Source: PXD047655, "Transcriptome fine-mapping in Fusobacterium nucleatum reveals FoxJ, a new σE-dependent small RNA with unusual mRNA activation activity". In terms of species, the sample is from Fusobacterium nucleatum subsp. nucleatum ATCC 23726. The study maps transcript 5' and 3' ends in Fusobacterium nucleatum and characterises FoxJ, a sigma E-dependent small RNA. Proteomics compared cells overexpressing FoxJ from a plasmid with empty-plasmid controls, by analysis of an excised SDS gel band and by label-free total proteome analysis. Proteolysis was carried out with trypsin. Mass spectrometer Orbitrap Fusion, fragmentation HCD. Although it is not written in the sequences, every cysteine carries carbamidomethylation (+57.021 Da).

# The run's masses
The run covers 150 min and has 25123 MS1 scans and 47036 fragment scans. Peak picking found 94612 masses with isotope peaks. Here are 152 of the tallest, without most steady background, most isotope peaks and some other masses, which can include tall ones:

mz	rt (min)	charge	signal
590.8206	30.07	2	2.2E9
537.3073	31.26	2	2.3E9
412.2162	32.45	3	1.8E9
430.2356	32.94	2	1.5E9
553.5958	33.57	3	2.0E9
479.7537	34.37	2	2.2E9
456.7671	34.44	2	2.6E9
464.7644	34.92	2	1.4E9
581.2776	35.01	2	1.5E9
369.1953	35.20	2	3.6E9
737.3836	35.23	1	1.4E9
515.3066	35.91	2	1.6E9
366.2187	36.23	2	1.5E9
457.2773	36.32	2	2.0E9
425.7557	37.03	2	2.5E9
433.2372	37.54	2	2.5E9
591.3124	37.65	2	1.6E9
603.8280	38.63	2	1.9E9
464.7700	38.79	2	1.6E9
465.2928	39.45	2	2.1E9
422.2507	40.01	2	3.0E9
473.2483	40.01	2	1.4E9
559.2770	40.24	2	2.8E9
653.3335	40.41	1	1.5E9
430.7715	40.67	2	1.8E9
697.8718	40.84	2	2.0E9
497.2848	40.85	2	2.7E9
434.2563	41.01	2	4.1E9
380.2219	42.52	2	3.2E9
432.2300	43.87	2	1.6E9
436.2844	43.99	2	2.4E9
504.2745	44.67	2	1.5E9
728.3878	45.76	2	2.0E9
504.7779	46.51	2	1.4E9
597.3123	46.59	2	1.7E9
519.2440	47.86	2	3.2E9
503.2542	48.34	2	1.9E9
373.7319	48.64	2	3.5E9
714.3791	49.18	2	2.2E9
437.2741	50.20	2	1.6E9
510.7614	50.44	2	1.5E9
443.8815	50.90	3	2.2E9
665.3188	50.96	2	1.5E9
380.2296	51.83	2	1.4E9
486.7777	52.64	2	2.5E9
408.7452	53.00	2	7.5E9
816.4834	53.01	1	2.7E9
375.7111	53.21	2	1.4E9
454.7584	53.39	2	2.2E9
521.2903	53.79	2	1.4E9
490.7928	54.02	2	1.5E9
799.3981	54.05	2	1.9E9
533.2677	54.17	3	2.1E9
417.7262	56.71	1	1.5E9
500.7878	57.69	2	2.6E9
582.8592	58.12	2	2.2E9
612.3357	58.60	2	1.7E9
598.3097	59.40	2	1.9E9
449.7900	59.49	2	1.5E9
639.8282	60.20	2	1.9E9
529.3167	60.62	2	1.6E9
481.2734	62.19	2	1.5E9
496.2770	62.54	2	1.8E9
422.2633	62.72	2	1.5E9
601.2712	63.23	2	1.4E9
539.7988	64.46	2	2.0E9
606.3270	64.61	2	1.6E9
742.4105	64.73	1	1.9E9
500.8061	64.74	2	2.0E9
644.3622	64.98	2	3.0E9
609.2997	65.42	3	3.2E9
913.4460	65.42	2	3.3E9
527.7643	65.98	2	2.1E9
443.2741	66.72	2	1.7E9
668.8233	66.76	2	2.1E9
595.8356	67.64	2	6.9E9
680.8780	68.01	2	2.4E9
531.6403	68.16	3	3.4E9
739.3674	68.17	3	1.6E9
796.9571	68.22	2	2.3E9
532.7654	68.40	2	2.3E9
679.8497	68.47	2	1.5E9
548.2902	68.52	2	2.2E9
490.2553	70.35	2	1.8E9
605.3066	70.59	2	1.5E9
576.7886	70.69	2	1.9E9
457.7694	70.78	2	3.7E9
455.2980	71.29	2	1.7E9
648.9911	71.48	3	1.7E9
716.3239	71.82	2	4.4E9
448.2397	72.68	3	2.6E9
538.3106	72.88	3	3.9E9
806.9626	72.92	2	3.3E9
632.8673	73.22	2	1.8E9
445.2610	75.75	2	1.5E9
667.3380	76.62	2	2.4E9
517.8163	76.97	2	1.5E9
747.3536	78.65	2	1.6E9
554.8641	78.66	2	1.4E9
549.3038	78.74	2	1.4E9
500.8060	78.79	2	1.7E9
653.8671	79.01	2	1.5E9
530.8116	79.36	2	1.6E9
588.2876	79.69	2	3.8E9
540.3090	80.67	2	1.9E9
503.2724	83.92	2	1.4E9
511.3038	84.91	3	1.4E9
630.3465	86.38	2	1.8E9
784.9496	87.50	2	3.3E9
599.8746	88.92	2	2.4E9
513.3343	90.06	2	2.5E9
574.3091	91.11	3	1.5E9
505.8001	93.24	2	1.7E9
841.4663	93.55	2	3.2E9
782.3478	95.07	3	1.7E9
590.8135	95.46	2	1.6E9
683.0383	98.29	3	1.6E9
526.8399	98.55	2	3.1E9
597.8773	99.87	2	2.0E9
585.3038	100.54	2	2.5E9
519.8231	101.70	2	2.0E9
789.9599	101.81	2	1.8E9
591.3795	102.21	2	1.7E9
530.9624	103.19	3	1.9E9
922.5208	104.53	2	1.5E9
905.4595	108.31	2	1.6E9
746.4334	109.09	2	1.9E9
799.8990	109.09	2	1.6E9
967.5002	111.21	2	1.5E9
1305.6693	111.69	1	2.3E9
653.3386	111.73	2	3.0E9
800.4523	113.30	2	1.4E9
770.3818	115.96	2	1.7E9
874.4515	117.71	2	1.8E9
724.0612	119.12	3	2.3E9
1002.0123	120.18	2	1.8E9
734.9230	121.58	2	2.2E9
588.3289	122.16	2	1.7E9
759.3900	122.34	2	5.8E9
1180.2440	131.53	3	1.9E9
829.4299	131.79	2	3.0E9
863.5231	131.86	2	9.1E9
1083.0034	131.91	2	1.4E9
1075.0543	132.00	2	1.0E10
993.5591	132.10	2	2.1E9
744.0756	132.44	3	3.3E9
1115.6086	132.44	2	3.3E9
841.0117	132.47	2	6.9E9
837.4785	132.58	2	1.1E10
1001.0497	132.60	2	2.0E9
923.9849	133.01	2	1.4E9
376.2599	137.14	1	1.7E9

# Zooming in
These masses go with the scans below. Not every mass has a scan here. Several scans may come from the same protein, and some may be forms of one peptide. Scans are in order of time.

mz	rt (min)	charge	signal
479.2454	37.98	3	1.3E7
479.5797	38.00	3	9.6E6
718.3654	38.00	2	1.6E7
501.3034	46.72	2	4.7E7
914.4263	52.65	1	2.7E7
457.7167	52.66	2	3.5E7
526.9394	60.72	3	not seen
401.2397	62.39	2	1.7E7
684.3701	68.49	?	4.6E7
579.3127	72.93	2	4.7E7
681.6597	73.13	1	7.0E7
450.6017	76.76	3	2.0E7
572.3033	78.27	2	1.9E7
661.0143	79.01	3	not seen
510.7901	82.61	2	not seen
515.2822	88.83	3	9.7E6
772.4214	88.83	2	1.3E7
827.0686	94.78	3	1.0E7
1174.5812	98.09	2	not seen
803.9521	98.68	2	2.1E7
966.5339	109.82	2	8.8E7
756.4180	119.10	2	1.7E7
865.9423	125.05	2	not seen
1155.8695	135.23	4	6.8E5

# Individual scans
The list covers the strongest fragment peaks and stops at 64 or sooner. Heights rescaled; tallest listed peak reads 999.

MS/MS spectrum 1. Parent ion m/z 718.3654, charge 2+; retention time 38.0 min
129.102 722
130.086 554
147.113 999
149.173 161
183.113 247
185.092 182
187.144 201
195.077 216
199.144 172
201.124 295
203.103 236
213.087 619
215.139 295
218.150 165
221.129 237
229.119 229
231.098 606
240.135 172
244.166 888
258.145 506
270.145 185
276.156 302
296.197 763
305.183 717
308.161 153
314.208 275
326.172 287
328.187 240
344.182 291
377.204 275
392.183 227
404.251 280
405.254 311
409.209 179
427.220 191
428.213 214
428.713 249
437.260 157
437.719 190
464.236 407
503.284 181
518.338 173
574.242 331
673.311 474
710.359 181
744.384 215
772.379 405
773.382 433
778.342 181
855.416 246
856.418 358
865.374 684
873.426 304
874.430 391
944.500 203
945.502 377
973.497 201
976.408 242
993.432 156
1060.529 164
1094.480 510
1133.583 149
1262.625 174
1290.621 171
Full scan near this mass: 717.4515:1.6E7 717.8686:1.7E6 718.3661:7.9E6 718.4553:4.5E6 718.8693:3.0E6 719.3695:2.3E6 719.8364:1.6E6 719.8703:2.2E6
Ions assigned:
129.102  y(1)-H2O+
130.086  y(1)-NH3+
147.113  y(1)+
258.145  y(2)-H2O+
276.156  y(2)+
328.187  int EVV
377.204  y(3)+
428.213  b(8)-H2O++
464.236  y(4)+
574.242  b(5)+
673.311  b(6)+
744.384  a(7)+
772.379  b(7)+
855.416  b(8)-H2O+
873.426  b(8)+
Sequences that fit:
* RCGAEVVTVSTEK (prob. 99%)
Protein: DJ-1 family protein (HMPREF0397_0950, D5RCL5)

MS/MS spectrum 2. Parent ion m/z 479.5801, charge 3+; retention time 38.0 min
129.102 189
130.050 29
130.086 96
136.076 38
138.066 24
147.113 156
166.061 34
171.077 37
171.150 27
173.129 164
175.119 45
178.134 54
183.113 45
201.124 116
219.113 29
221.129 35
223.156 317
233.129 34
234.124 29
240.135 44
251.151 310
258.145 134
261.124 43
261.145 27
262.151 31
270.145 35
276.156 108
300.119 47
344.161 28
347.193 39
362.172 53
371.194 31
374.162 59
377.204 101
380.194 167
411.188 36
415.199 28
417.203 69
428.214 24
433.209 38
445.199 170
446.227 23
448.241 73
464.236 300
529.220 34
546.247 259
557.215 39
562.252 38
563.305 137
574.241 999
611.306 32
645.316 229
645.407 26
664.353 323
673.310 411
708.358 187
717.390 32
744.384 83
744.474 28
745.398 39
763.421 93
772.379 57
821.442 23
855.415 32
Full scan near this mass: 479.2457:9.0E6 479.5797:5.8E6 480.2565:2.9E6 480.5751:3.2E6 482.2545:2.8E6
Ions assigned:
129.102  y(1)-H2O+
130.086  y(1)-NH3+
147.113  y(1)+
173.129  int VT-CO
183.113  int VT-H2O
201.124  int VT
258.145  y(2)-H2O+
276.156  y(2)+
374.162  b(3)+
377.204  y(3)+
417.203  a(4)+
428.214  b(8)-H2O++
445.199  b(4)+
446.227  y(4)-H2O+
464.236  y(4)+
546.247  a(5)+
557.215  b(5)-NH3+
563.305  y(5)+
574.241  b(5)+
645.316  b(12)++
664.353  y(6)+
673.310  b(6)+
744.384  a(7)+
763.421  y(7)+
772.379  b(7)+
855.415  b(8)-H2O+
Sequences that fit:
* RCGAEVVTVSTEK as its M+1 isotope (prob. 99%)
Protein: DJ-1 family protein (HMPREF0397_0950, D5RCL5)

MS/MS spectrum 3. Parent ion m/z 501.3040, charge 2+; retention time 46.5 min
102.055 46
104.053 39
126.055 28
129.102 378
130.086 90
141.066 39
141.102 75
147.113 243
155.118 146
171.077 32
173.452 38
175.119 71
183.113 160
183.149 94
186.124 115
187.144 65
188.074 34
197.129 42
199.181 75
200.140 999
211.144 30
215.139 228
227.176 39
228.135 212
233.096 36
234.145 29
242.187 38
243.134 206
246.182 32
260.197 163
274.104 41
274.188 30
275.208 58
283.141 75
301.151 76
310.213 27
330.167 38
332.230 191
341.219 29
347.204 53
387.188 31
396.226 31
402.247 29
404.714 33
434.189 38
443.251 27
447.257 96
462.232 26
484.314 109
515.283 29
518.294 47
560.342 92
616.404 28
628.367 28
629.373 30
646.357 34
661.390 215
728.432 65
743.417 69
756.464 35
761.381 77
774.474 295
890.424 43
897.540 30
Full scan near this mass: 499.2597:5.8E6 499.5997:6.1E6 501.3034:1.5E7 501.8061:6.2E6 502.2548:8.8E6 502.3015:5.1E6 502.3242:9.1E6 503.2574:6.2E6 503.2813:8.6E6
Ions assigned:
102.055  a(1)+
129.102  y(1)-H2O+
130.086  y(1)-NH3+
147.113  y(1)+
215.139  a(2)+
234.145  b(4)-NH3++
243.134  b(2)+
275.208  y(2)+
484.314  b(4)+
518.294  y(4)+
Sequences that fit:
* EIKINEKK (prob. 75%)
Protein: Uncharacterized protein (HMPREF3221_01709, A0A133NQY8), if the peptide is right

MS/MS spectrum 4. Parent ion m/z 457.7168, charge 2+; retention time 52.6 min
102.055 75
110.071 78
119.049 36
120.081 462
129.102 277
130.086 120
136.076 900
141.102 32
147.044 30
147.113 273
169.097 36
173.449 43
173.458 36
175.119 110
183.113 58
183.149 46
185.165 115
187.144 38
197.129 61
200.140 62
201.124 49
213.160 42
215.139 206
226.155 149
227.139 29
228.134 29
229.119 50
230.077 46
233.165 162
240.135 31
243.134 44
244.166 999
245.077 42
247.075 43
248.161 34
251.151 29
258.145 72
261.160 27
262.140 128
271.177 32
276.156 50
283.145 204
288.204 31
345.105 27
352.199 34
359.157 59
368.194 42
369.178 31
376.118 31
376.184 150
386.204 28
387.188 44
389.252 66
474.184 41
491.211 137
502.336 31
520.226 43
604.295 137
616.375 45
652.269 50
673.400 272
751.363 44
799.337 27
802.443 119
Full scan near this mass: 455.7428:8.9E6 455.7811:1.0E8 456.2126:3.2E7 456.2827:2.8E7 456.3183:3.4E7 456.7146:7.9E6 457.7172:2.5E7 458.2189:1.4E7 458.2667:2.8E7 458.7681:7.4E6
Ions assigned:
120.081  Imm-F
129.102  y(1)-H2O+
130.086  y(1)-NH3+
136.076  Imm-Y
147.113  y(1)+
262.140  y(2)+
283.145  a(2)+
345.105  int DND
359.157  y(3)-NH3+
376.184  y(3)+
474.184  y(4)-NH3+
491.211  y(4)+
604.295  y(5)+
751.363  y(6)+
Sequences that fit:
* YFLDNDK (prob. 99%)
Protein: DJ-1 family protein (HMPREF0397_0950, D5RCL5)
Probably co-isolated: LEGNITIR (2+, m/z 458.27): y(1)+ 175.119, b(2)+ 243.134, y(2)+ 288.204, y(3)+ 389.252, y(4)+ 502.336, y(5)+ 616.375, y(6)+ 673.400, y(7)+ 802.443

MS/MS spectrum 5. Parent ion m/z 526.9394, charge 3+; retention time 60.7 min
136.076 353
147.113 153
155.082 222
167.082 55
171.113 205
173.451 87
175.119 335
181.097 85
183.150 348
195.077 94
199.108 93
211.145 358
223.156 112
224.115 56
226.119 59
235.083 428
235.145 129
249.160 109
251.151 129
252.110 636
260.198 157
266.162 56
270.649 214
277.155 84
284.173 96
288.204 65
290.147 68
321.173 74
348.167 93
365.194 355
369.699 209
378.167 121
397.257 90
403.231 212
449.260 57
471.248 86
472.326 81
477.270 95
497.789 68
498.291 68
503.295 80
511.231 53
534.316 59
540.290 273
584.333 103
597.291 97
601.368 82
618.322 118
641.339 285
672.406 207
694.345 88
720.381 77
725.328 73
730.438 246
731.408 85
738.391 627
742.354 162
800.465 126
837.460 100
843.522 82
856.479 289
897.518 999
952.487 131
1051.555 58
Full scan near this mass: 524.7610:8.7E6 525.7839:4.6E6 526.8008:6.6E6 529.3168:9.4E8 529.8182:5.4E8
Ions assigned:
136.076  Imm-Y
171.113  int PT-CO
175.119  y(1)+
181.097  int PT-H2O
199.108  int PT
223.156  int HI-CO
224.115  a(2)+
235.083  b(2)-NH3+
249.160  int IY-CO
251.151  int HI
252.110  b(2)+
270.649  y(4)++
277.155  int IY
290.147  y(2)+
321.173  y(5)++
348.167  b(3)-NH3+
365.194  b(3)+
369.699  y(6)++
378.167  int YVD
403.231  y(3)+
511.231  b(4)-NH3+
540.290  y(4)+
641.339  y(5)+
720.381  y(6)-H2O+
725.328  b(6)-NH3+
738.391  y(6)+
742.354  b(6)+
837.460  y(7)+
952.487  y(8)+
1051.555  y(9)+
Sequences that fit:
* NHIYVDVPTHIDR (prob. 99%)
Protein: DJ-1 family protein (HMPREF0397_0950, D5RCL5)

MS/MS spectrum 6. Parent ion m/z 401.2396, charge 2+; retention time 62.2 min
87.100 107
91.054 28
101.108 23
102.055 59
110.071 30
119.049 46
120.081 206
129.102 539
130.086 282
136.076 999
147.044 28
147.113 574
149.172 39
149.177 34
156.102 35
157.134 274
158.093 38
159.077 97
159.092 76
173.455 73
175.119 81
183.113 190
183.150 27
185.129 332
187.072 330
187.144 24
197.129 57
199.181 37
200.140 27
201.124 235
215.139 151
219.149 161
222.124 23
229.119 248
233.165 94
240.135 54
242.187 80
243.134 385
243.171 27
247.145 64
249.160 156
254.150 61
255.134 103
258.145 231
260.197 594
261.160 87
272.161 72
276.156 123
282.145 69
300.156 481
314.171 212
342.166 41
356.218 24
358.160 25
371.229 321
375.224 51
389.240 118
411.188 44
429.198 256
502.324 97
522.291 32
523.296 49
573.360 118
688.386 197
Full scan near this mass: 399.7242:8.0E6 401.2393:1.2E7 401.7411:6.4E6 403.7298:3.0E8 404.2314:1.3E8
Ions assigned:
101.108  Imm-K
102.055  Imm-E
129.102  y(1)-H2O+
130.086  y(1)-NH3+
147.113  y(1)+
157.134  a(2)+
185.129  b(2)+
242.187  y(2)-H2O+
243.171  y(2)-NH3+
260.197  y(2)+
272.161  a(3)+
282.145  b(3)-H2O+
300.156  b(3)+
356.218  int ELI
358.160  int DEL
411.188  b(4)-H2O+
429.198  b(4)+
502.324  y(4)+
688.386  y(6)+
Sequences that fit:
* IADELIK (prob. 70%)
* ALDEILK (prob. 5%)
Protein: a variant or close relative of Polysaccharide deacetylase (HMPREF0397_0691, D5RBV6), if the peptide is right

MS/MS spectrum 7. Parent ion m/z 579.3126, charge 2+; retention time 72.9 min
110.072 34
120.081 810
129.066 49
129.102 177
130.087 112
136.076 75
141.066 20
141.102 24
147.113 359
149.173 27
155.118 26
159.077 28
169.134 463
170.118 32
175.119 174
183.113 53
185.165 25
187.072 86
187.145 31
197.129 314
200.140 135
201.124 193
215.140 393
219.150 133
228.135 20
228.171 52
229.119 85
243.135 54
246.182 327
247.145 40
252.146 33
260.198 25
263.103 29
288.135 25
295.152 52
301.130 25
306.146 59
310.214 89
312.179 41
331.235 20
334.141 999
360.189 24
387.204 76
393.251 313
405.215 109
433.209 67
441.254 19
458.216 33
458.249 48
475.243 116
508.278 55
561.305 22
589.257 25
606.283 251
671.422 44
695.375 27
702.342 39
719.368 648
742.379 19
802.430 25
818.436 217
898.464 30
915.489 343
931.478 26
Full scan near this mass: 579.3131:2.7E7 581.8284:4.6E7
Ions assigned:
110.072  Imm-H
136.076  Imm-Y
175.119  y(1)+
215.140  a(2)+
243.135  b(2)+
295.152  y(2)-NH3+
310.214  int IPV
312.179  y(2)+
360.189  y(5)++
441.254  int PVLM
458.216  y(3)-NH3+
458.249  y(7)++
475.243  y(3)+
589.257  y(4)-NH3+
606.283  y(4)+
702.342  y(5)-NH3+
719.368  y(5)+
818.436  y(6)+
898.464  y(7)-NH3+
915.489  y(7)+
Sequences that fit:
* EIPVLMYHR (prob. 50%)
* EIPVIMYHR (prob. 50%)
Protein: a variant or close relative of Polysaccharide deacetylase (HMPREF0397_0691, D5RBV6)

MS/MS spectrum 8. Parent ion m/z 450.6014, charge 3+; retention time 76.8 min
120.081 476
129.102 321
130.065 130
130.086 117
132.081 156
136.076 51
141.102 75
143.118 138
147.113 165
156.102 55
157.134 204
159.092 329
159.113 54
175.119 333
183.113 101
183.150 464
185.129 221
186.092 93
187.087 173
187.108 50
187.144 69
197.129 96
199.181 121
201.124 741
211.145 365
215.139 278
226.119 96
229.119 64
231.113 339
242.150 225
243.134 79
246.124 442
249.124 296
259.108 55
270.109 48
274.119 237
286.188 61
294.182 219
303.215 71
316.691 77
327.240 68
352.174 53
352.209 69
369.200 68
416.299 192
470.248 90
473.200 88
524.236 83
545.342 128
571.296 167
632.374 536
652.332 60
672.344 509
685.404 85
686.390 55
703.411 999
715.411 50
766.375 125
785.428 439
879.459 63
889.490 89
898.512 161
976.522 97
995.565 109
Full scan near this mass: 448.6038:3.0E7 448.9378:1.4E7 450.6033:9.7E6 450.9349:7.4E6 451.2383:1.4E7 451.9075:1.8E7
Ions assigned:
157.134  a(2)+
175.119  y(1)+
185.129  b(2)+
242.150  b(3)+
352.174  y(3)-NH3+
369.200  y(3)+
470.248  y(4)+
571.296  y(5)+
672.344  y(6)+
785.428  y(7)+
898.512  y(8)+
995.565  y(9)+
Sequences that fit:
* LAGIPLITTTHGR (prob. 99%)
Protein: Polysaccharide deacetylase (HMPREF0397_0691, D5RBV6)
Probably co-isolated: DLELINKDDFK (3+, m/z 450.57): y(1)+ 147.113, b(2)+ 229.119, y(2)+ 294.182, y(4)+ 524.236, y(5)+ 652.332, y(6)+ 766.375, y(7)+ 879.459

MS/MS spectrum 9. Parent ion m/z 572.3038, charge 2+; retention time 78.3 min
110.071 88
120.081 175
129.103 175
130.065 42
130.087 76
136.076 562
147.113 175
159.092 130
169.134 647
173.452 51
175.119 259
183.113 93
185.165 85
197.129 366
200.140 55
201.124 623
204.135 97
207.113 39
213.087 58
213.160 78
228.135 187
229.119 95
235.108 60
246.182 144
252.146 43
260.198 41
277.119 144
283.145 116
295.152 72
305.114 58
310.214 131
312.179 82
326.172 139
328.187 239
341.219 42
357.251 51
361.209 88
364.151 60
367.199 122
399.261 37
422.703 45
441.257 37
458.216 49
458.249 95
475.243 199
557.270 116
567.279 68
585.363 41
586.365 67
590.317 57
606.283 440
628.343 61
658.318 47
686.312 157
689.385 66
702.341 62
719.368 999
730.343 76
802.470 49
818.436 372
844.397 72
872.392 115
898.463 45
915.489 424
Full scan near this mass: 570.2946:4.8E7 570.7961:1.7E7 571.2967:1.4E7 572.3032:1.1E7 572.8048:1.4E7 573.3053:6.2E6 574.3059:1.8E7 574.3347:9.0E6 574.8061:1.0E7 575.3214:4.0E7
Ions assigned:
110.071  Imm-H
136.076  Imm-Y
169.134  int PV-CO
175.119  y(1)+
185.165  int VI-CO
197.129  int PV
201.124  a(2)+
213.160  int VI
229.119  b(2)+
295.152  y(2)-NH3+
310.214  int IPV
312.179  y(2)+
326.172  b(3)+
441.257  int PVIM
458.216  y(3)-NH3+
458.249  y(7)++
475.243  y(3)+
606.283  y(4)+
702.341  y(5)-NH3+
719.368  y(5)+
818.436  y(6)+
898.463  y(7)-NH3+
915.489  y(7)+
Sequences that fit:
* DIPVIMYHR (prob. 70%)
* DLPVLMYHR (prob. 25%)
Protein: Polysaccharide deacetylase (HMPREF0397_0691, D5RBV6)
Probably co-isolated: LGRDDEWIYAEYGK (3+, m/z 572.27): y(1)+ 147.113, y(2)+ 204.135, y(3)+ 367.199, b(5)+ 557.270, y(5)+ 567.279, b(6)+ 686.312, y(6)+ 730.343, b(7)+ 872.392

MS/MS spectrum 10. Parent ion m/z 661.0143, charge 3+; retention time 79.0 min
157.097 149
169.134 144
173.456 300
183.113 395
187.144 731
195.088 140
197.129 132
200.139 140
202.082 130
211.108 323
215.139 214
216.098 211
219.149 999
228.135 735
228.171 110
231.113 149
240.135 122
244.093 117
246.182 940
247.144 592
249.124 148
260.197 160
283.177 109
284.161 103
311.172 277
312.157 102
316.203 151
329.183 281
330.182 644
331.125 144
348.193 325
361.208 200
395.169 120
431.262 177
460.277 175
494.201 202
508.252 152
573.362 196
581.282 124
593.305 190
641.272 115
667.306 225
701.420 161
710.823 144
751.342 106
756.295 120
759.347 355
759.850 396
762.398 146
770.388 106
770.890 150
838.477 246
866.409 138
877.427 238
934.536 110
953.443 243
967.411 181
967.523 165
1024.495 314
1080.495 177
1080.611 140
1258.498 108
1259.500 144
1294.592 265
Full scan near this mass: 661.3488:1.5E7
Ions assigned:
200.139  a(2)+
211.108  b(2)-NH3+
228.135  b(2)+
228.171  y(2)-H2O+
246.182  y(2)+
311.172  b(3)-H2O+
312.157  b(3)-NH3+
329.183  b(3)+
331.125  int SNE
361.208  y(3)+
395.169  int EHQ
460.277  y(4)+
508.252  int IEHQ
573.362  y(5)+
701.420  y(6)+
770.388  y(13)++
770.890  y(13)++ isotope
838.477  y(7)+
967.523  y(8)+
1080.611  y(9)+
Sequences that fit:
* LNTLSNEEIEHQIVDVK (prob. 70%)
* INTLSNEEIEHQIVDVK (prob. 25%)
Protein: Polysaccharide deacetylase (HMPREF0397_0691, D5RBV6)

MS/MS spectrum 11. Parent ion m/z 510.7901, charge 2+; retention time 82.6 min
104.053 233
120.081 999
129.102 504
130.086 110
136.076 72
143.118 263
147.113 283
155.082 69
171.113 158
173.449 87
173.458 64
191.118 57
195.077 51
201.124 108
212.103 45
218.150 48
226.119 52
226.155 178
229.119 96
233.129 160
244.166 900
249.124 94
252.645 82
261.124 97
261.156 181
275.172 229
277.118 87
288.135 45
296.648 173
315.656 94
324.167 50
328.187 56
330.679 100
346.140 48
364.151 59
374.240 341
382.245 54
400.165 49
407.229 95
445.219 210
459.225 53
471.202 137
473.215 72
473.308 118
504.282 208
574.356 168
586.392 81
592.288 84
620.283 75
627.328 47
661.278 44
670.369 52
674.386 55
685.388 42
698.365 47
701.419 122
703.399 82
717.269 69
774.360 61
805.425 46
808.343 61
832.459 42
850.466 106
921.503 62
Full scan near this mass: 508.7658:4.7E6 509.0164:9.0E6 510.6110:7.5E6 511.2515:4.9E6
Ions assigned:
120.081  Imm-F
129.102  y(1)-H2O+
130.086  y(1)-NH3+
143.118  a(2)+
147.113  y(1)+
171.113  b(2)+
201.124  int SL
244.166  y(4)++
249.124  int FE-CO
261.156  y(2)+
277.118  int FE
346.140  int FES-H2O
364.151  int FES
374.240  y(3)+
574.356  y(5)+
685.388  y(6)-H2O+
703.399  y(6)+
832.459  y(7)-H2O+
850.466  y(7)+
921.503  y(8)+
Sequences that fit:
* VAFESLLNK (prob. 99%)
Protein: Polysaccharide deacetylase (HMPREF0397_0691, D5RBV6)

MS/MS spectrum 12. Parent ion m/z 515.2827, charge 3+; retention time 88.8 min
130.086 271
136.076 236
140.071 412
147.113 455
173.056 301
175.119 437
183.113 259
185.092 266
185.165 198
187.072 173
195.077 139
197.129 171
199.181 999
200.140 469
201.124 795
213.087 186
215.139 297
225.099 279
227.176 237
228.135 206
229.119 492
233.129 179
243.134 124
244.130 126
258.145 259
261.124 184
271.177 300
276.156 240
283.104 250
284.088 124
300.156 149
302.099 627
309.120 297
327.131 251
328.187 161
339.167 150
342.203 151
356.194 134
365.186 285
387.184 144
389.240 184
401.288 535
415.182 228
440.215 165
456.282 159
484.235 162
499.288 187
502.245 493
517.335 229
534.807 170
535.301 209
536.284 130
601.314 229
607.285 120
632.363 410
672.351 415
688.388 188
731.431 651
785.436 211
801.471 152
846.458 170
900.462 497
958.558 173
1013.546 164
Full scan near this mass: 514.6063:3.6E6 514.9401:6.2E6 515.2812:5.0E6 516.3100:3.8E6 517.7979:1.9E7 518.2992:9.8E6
Ions assigned:
130.086  y(1)-NH3+
147.113  y(1)+
213.087  b(2)-H2O+
258.145  y(2)-H2O+
276.156  y(2)+
327.131  b(3)-H2O+
328.187  int IVD
356.194  int NLQ
389.240  y(3)+
440.215  b(4)-H2O+
456.282  int IVDK
517.335  y(4)+
534.807  y(9)-H2O++
535.301  y(9)-NH3++
632.363  y(5)+
731.431  y(6)+
958.558  y(8)+
Sequences that fit:
* ETNLQNIVDKIEK (prob. 99%)
Protein: Polysaccharide deacetylase (HMPREF0397_0691, D5RBV6)
Probably co-isolated: LLDGEIDIAVHSMK (3+, m/z 514.27): b(2)+ 227.176, b(3)+ 342.203, y(3)+ 365.186, y(4)+ 502.245, y(5)+ 601.314, y(6)+ 672.351, y(7)+ 785.436, y(8)+ 900.462, y(9)+ 1013.546

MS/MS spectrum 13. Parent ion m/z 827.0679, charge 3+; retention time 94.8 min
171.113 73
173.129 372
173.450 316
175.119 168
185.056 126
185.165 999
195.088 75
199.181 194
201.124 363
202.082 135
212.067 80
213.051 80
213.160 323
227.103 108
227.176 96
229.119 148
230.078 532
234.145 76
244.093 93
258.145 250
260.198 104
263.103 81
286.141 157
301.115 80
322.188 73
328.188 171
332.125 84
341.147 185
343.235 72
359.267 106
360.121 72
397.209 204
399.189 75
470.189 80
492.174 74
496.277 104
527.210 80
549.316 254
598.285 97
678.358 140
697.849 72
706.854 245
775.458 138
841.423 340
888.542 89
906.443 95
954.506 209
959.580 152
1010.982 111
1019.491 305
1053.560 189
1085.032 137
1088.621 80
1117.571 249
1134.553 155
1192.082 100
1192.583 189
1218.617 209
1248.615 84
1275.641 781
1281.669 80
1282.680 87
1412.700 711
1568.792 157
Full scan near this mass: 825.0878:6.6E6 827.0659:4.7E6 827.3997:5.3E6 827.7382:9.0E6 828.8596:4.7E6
Ions assigned:
175.119  y(1)+
185.165  a(2)+
195.088  int HG
201.124  int ID-CO
202.082  int DN-CO
213.160  b(2)+
227.103  int PE
229.119  int ID
230.078  int DN
244.093  int EN
286.141  int EGV
301.115  int NEG
322.188  y(2)+
328.188  b(3)+
341.147  int NPE
470.189  int PENE
527.210  int PENEG
549.316  y(4)+
678.358  y(5)+
697.849  y(11)-H2O++
706.854  y(11)++
841.423  y(6)+
906.443  y(15)++
954.506  y(7)+
1010.982  y(17)-NH3++
1019.491  y(17)++
1117.571  y(8)+
1218.617  y(9)+
1275.641  y(10)+
1412.700  y(11)+
1568.792  y(13)+
Sequences that fit:
* VIDNPENEGVHGTYIYENIFR (prob. 99%)
Protein: Polysaccharide deacetylase (HMPREF0397_0691, D5RBV6)

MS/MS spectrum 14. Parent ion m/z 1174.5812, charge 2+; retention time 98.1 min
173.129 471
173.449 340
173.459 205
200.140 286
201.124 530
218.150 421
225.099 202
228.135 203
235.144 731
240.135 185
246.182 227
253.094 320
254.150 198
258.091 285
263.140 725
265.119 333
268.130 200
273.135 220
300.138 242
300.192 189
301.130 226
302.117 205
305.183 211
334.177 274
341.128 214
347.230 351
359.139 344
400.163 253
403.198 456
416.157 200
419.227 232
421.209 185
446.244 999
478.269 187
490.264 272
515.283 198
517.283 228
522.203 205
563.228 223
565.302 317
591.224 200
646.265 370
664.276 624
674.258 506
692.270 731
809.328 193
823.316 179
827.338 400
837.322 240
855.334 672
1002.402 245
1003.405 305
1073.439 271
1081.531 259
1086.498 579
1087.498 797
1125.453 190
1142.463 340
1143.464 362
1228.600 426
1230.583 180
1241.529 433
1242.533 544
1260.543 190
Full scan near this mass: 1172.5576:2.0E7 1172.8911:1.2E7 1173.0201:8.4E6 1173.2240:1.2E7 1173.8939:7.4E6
Ions assigned:
235.144  a(2)+
263.140  b(2)+
305.183  y(3)+
334.177  b(3)+
403.198  b(4)-H2O+
419.227  y(4)+
421.209  b(4)+
490.264  y(5)+
1081.531  y(10)+
1228.600  y(11)+
Sequences that fit:
* YVASICGGPTIFSYNNLANGTK as its M+1 isotope (prob. 90%)
Protein: DJ-1 family protein (HMPREF0397_0950, D5RCL5)

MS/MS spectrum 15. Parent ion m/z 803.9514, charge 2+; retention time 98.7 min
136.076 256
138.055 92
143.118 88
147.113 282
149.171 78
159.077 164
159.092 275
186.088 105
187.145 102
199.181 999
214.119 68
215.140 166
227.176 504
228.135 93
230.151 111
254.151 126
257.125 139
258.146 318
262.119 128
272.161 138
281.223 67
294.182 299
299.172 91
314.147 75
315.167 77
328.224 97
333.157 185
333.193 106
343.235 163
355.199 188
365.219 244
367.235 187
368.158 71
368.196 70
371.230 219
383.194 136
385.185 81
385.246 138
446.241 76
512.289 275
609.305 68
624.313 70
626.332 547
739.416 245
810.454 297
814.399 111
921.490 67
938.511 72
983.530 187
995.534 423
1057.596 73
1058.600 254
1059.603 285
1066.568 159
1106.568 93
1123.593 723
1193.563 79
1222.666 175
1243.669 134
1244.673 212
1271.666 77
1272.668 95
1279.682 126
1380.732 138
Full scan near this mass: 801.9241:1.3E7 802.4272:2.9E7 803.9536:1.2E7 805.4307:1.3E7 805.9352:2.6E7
Ions assigned:
147.113  y(1)+
159.077  int TG
186.088  int GQ
187.145  int IT-CO
199.181  a(2)+
214.119  int GVG
215.140  int IT
227.176  b(2)+
228.135  int IN
254.151  int ITG-H2O
257.125  int AGQ
258.146  int TGV
262.119  int NF
272.161  int ITG
294.182  y(2)+
299.172  int AIN
314.147  int GAGQ
315.167  int TGVG
328.224  b(3)+
333.157  int NFA
365.219  y(3)+
367.235  b(4)-H2O+
371.230  int ITGV
385.246  b(4)+
446.241  int AINF
512.289  y(4)+
609.305  y(5)-NH3+
626.332  y(5)+
739.416  y(6)+
810.454  y(7)+
921.490  y(8)-NH3+
938.511  y(8)+
995.534  y(9)+
1066.568  y(10)+
1106.568  y(11)-NH3+
1123.593  y(11)+
1222.666  y(12)+
1279.682  y(13)+
1380.732  y(14)+
Sequences that fit:
* IITGVGAGQAINFAFK (prob. 99%)
Protein: DJ-1 family protein (HMPREF0397_0950, D5RCL5)

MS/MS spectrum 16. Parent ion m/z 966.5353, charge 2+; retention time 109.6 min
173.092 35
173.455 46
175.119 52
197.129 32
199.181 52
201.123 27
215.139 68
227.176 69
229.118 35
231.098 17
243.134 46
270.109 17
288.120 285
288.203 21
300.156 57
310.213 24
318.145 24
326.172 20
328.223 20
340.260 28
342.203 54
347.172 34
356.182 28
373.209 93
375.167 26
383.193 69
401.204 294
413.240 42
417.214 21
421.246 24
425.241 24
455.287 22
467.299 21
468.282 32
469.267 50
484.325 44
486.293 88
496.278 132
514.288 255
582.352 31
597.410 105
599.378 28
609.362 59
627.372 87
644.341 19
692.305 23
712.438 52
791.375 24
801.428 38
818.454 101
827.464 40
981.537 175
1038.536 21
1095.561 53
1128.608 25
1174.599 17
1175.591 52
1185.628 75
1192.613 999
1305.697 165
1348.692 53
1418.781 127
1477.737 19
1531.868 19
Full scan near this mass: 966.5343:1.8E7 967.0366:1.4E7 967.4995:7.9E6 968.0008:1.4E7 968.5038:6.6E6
Ions assigned:
173.092  b(2)+
175.119  y(1)+
199.181  int LI-CO
201.123  int DL-CO
227.176  int LI
229.118  int DL
270.109  b(3)-H2O+
288.120  b(3)+
288.203  y(2)+
300.156  int ADL
318.145  int GYP
340.260  int LII
342.203  int DLI
373.209  a(4)+
375.167  int PGGY
383.193  b(4)-H2O+
401.204  b(4)+
413.240  int ADLI
417.214  int PGYV
455.287  int DLII
486.293  a(5)+
496.278  b(5)-H2O+
514.288  b(5)+
599.378  a(6)+
609.362  b(6)-H2O+
627.372  b(6)+
644.341  int PGYVNL
801.428  y(7)-NH3+
818.454  y(7)+
1038.536  y(9)+
1095.561  y(10)+
1175.591  y(11)-NH3+
1192.613  y(11)+
1305.697  y(12)+
1418.781  y(13)+
1531.868  y(14)+
Sequences that fit:
* TADLIIIPGGYPGYVNLR (prob. 99%)
Protein: DJ-1 family protein (HMPREF0397_0950, D5RCL5)
Probably co-isolated: ELLTEYGFPGDDIPVIR (2+, m/z 967.50): b(2)+ 243.134, y(4)+ 484.325, y(5)+ 597.410, y(6)+ 712.438, y(7)+ 827.464, y(9)+ 981.537, y(10)+ 1128.608, y(11)+ 1185.628, y(12)+ 1348.692, y(13)+ 1477.737

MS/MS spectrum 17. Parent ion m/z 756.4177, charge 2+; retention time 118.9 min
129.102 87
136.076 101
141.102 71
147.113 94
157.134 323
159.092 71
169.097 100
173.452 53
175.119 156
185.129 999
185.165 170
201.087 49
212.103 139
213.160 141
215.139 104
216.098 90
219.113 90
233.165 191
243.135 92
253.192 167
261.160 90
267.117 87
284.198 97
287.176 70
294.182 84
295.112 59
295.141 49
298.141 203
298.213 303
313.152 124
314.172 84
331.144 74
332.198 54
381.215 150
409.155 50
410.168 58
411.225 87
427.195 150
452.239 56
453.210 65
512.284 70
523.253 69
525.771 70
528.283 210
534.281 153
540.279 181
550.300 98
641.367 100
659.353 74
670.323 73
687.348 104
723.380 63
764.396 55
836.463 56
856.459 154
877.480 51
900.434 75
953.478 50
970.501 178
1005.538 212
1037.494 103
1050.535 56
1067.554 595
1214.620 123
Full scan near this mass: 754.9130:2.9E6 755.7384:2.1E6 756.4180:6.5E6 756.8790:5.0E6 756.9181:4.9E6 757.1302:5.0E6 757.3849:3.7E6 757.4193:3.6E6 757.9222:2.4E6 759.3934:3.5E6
Ions assigned:
129.102  y(1)-H2O+
147.113  y(1)+
157.134  a(2)+
185.129  b(2)+
212.103  int PN
216.098  int NT
233.165  int IF-CO
261.160  int IF
294.182  y(2)+
295.141  int PNT-H2O
298.213  b(3)+
313.152  int PNT
332.198  int AIF
381.215  y(3)+
427.195  int PNTN
525.771  y(9)-NH3++
528.283  y(4)+
534.281  y(9)++
540.279  int PNTNL
641.367  y(5)+
687.348  int PNTNLF
856.459  y(7)+
953.478  y(8)-NH3+
970.501  y(8)+
1050.535  y(9)-NH3+
1067.554  y(9)+
1214.620  y(10)+
Sequences that fit:
* IAIFPNTNLFSFK (prob. 99%)
Protein: Polysaccharide deacetylase (HMPREF0397_0691, D5RBV6)

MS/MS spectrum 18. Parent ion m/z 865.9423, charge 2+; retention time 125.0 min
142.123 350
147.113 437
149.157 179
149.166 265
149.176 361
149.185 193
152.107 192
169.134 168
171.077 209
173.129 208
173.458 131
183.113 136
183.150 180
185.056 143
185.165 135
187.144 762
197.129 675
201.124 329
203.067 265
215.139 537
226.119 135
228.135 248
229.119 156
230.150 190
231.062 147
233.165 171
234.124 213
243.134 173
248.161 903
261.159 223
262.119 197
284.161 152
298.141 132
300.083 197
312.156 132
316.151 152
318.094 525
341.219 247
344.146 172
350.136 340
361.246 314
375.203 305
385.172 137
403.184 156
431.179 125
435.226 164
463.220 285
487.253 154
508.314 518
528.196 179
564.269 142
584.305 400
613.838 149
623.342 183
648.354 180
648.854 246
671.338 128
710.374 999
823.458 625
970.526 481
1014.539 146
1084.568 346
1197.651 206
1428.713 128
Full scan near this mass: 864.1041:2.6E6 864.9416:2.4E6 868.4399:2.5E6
Ions assigned: none made
Sequences that fit: no reliable match

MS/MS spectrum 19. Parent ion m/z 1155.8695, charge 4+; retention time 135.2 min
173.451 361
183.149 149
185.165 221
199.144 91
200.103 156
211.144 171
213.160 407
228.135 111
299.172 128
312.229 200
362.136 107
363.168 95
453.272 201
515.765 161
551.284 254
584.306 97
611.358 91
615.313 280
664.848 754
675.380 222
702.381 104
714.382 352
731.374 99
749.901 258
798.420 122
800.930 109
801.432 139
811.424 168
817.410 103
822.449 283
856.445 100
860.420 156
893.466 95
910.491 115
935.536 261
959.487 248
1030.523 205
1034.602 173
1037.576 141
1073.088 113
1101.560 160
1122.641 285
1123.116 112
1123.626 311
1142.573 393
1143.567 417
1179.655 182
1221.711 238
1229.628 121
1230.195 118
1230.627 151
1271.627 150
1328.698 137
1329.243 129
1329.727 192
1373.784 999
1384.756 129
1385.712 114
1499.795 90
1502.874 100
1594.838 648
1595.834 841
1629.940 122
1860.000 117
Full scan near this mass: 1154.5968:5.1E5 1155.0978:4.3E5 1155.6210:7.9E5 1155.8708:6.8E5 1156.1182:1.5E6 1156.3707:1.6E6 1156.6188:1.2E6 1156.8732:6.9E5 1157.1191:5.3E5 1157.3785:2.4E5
Ions assigned: none made
Sequences that fit: no peptide assigned

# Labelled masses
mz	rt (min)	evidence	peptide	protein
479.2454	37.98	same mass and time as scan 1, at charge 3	RCGAEVVTVSTEK	DJ-1 family protein (D5RCL5)
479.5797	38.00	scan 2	RCGAEVVTVSTEK as its M+1 isotope	DJ-1 family protein (D5RCL5)
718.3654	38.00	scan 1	RCGAEVVTVSTEK	DJ-1 family protein (D5RCL5)
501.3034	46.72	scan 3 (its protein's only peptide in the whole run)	EIKINEKK (uncertain)	Uncharacterized protein (A0A133NQY8), if the peptide is right (rests on one peptide)
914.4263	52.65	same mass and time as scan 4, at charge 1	YFLDNDK	DJ-1 family protein (D5RCL5)
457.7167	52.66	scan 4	YFLDNDK	DJ-1 family protein (D5RCL5)
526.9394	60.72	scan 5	NHIYVDVPTHIDR	DJ-1 family protein (D5RCL5)
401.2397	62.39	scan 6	IADELIK (uncertain)	a variant or close relative of Polysaccharide deacetylase (D5RBV6), if the peptide is right
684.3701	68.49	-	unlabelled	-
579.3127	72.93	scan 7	EIPVLMYHR (I or L uncertain)	a variant or close relative of Polysaccharide deacetylase (D5RBV6)
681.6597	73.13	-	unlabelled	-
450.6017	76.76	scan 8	LAGIPLITTTHGR	Polysaccharide deacetylase (D5RBV6)
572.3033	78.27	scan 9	DIPVIMYHR (I or L uncertain)	Polysaccharide deacetylase (D5RBV6)
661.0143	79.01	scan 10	LNTLSNEEIEHQIVDVK (I or L uncertain)	Polysaccharide deacetylase (D5RBV6)
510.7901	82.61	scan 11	VAFESLLNK	Polysaccharide deacetylase (D5RBV6)
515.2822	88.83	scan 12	ETNLQNIVDKIEK	Polysaccharide deacetylase (D5RBV6)
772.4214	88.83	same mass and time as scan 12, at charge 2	ETNLQNIVDKIEK	Polysaccharide deacetylase (D5RBV6)
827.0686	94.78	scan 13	VIDNPENEGVHGTYIYENIFR	Polysaccharide deacetylase (D5RBV6)
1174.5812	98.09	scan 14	YVASICGGPTIFSYNNLANGTK as its M+1 isotope	DJ-1 family protein (D5RCL5)
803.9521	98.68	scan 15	IITGVGAGQAINFAFK	DJ-1 family protein (D5RCL5)
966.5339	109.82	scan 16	TADLIIIPGGYPGYVNLR	DJ-1 family protein (D5RCL5)
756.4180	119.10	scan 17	IAIFPNTNLFSFK	Polysaccharide deacetylase (D5RBV6)
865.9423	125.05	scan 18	unlabelled	-
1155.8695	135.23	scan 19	unlabelled	-

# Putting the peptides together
- Scans 1, 2, 4, 5, 14, 15 and 16: 6 peptides of DJ-1 family protein (HMPREF0397_0950, D5RCL5). These scans cover residues 25-37, 62-79, 90-118, 132-144 and 146-161 of its 182 residues.
- Scans 7, 8, 9, 10, 11, 12, 13 and 17: 8 peptides of Polysaccharide deacetylase (HMPREF0397_0691, D5RBV6) or of its close relatives. Scan 6 may belong here too.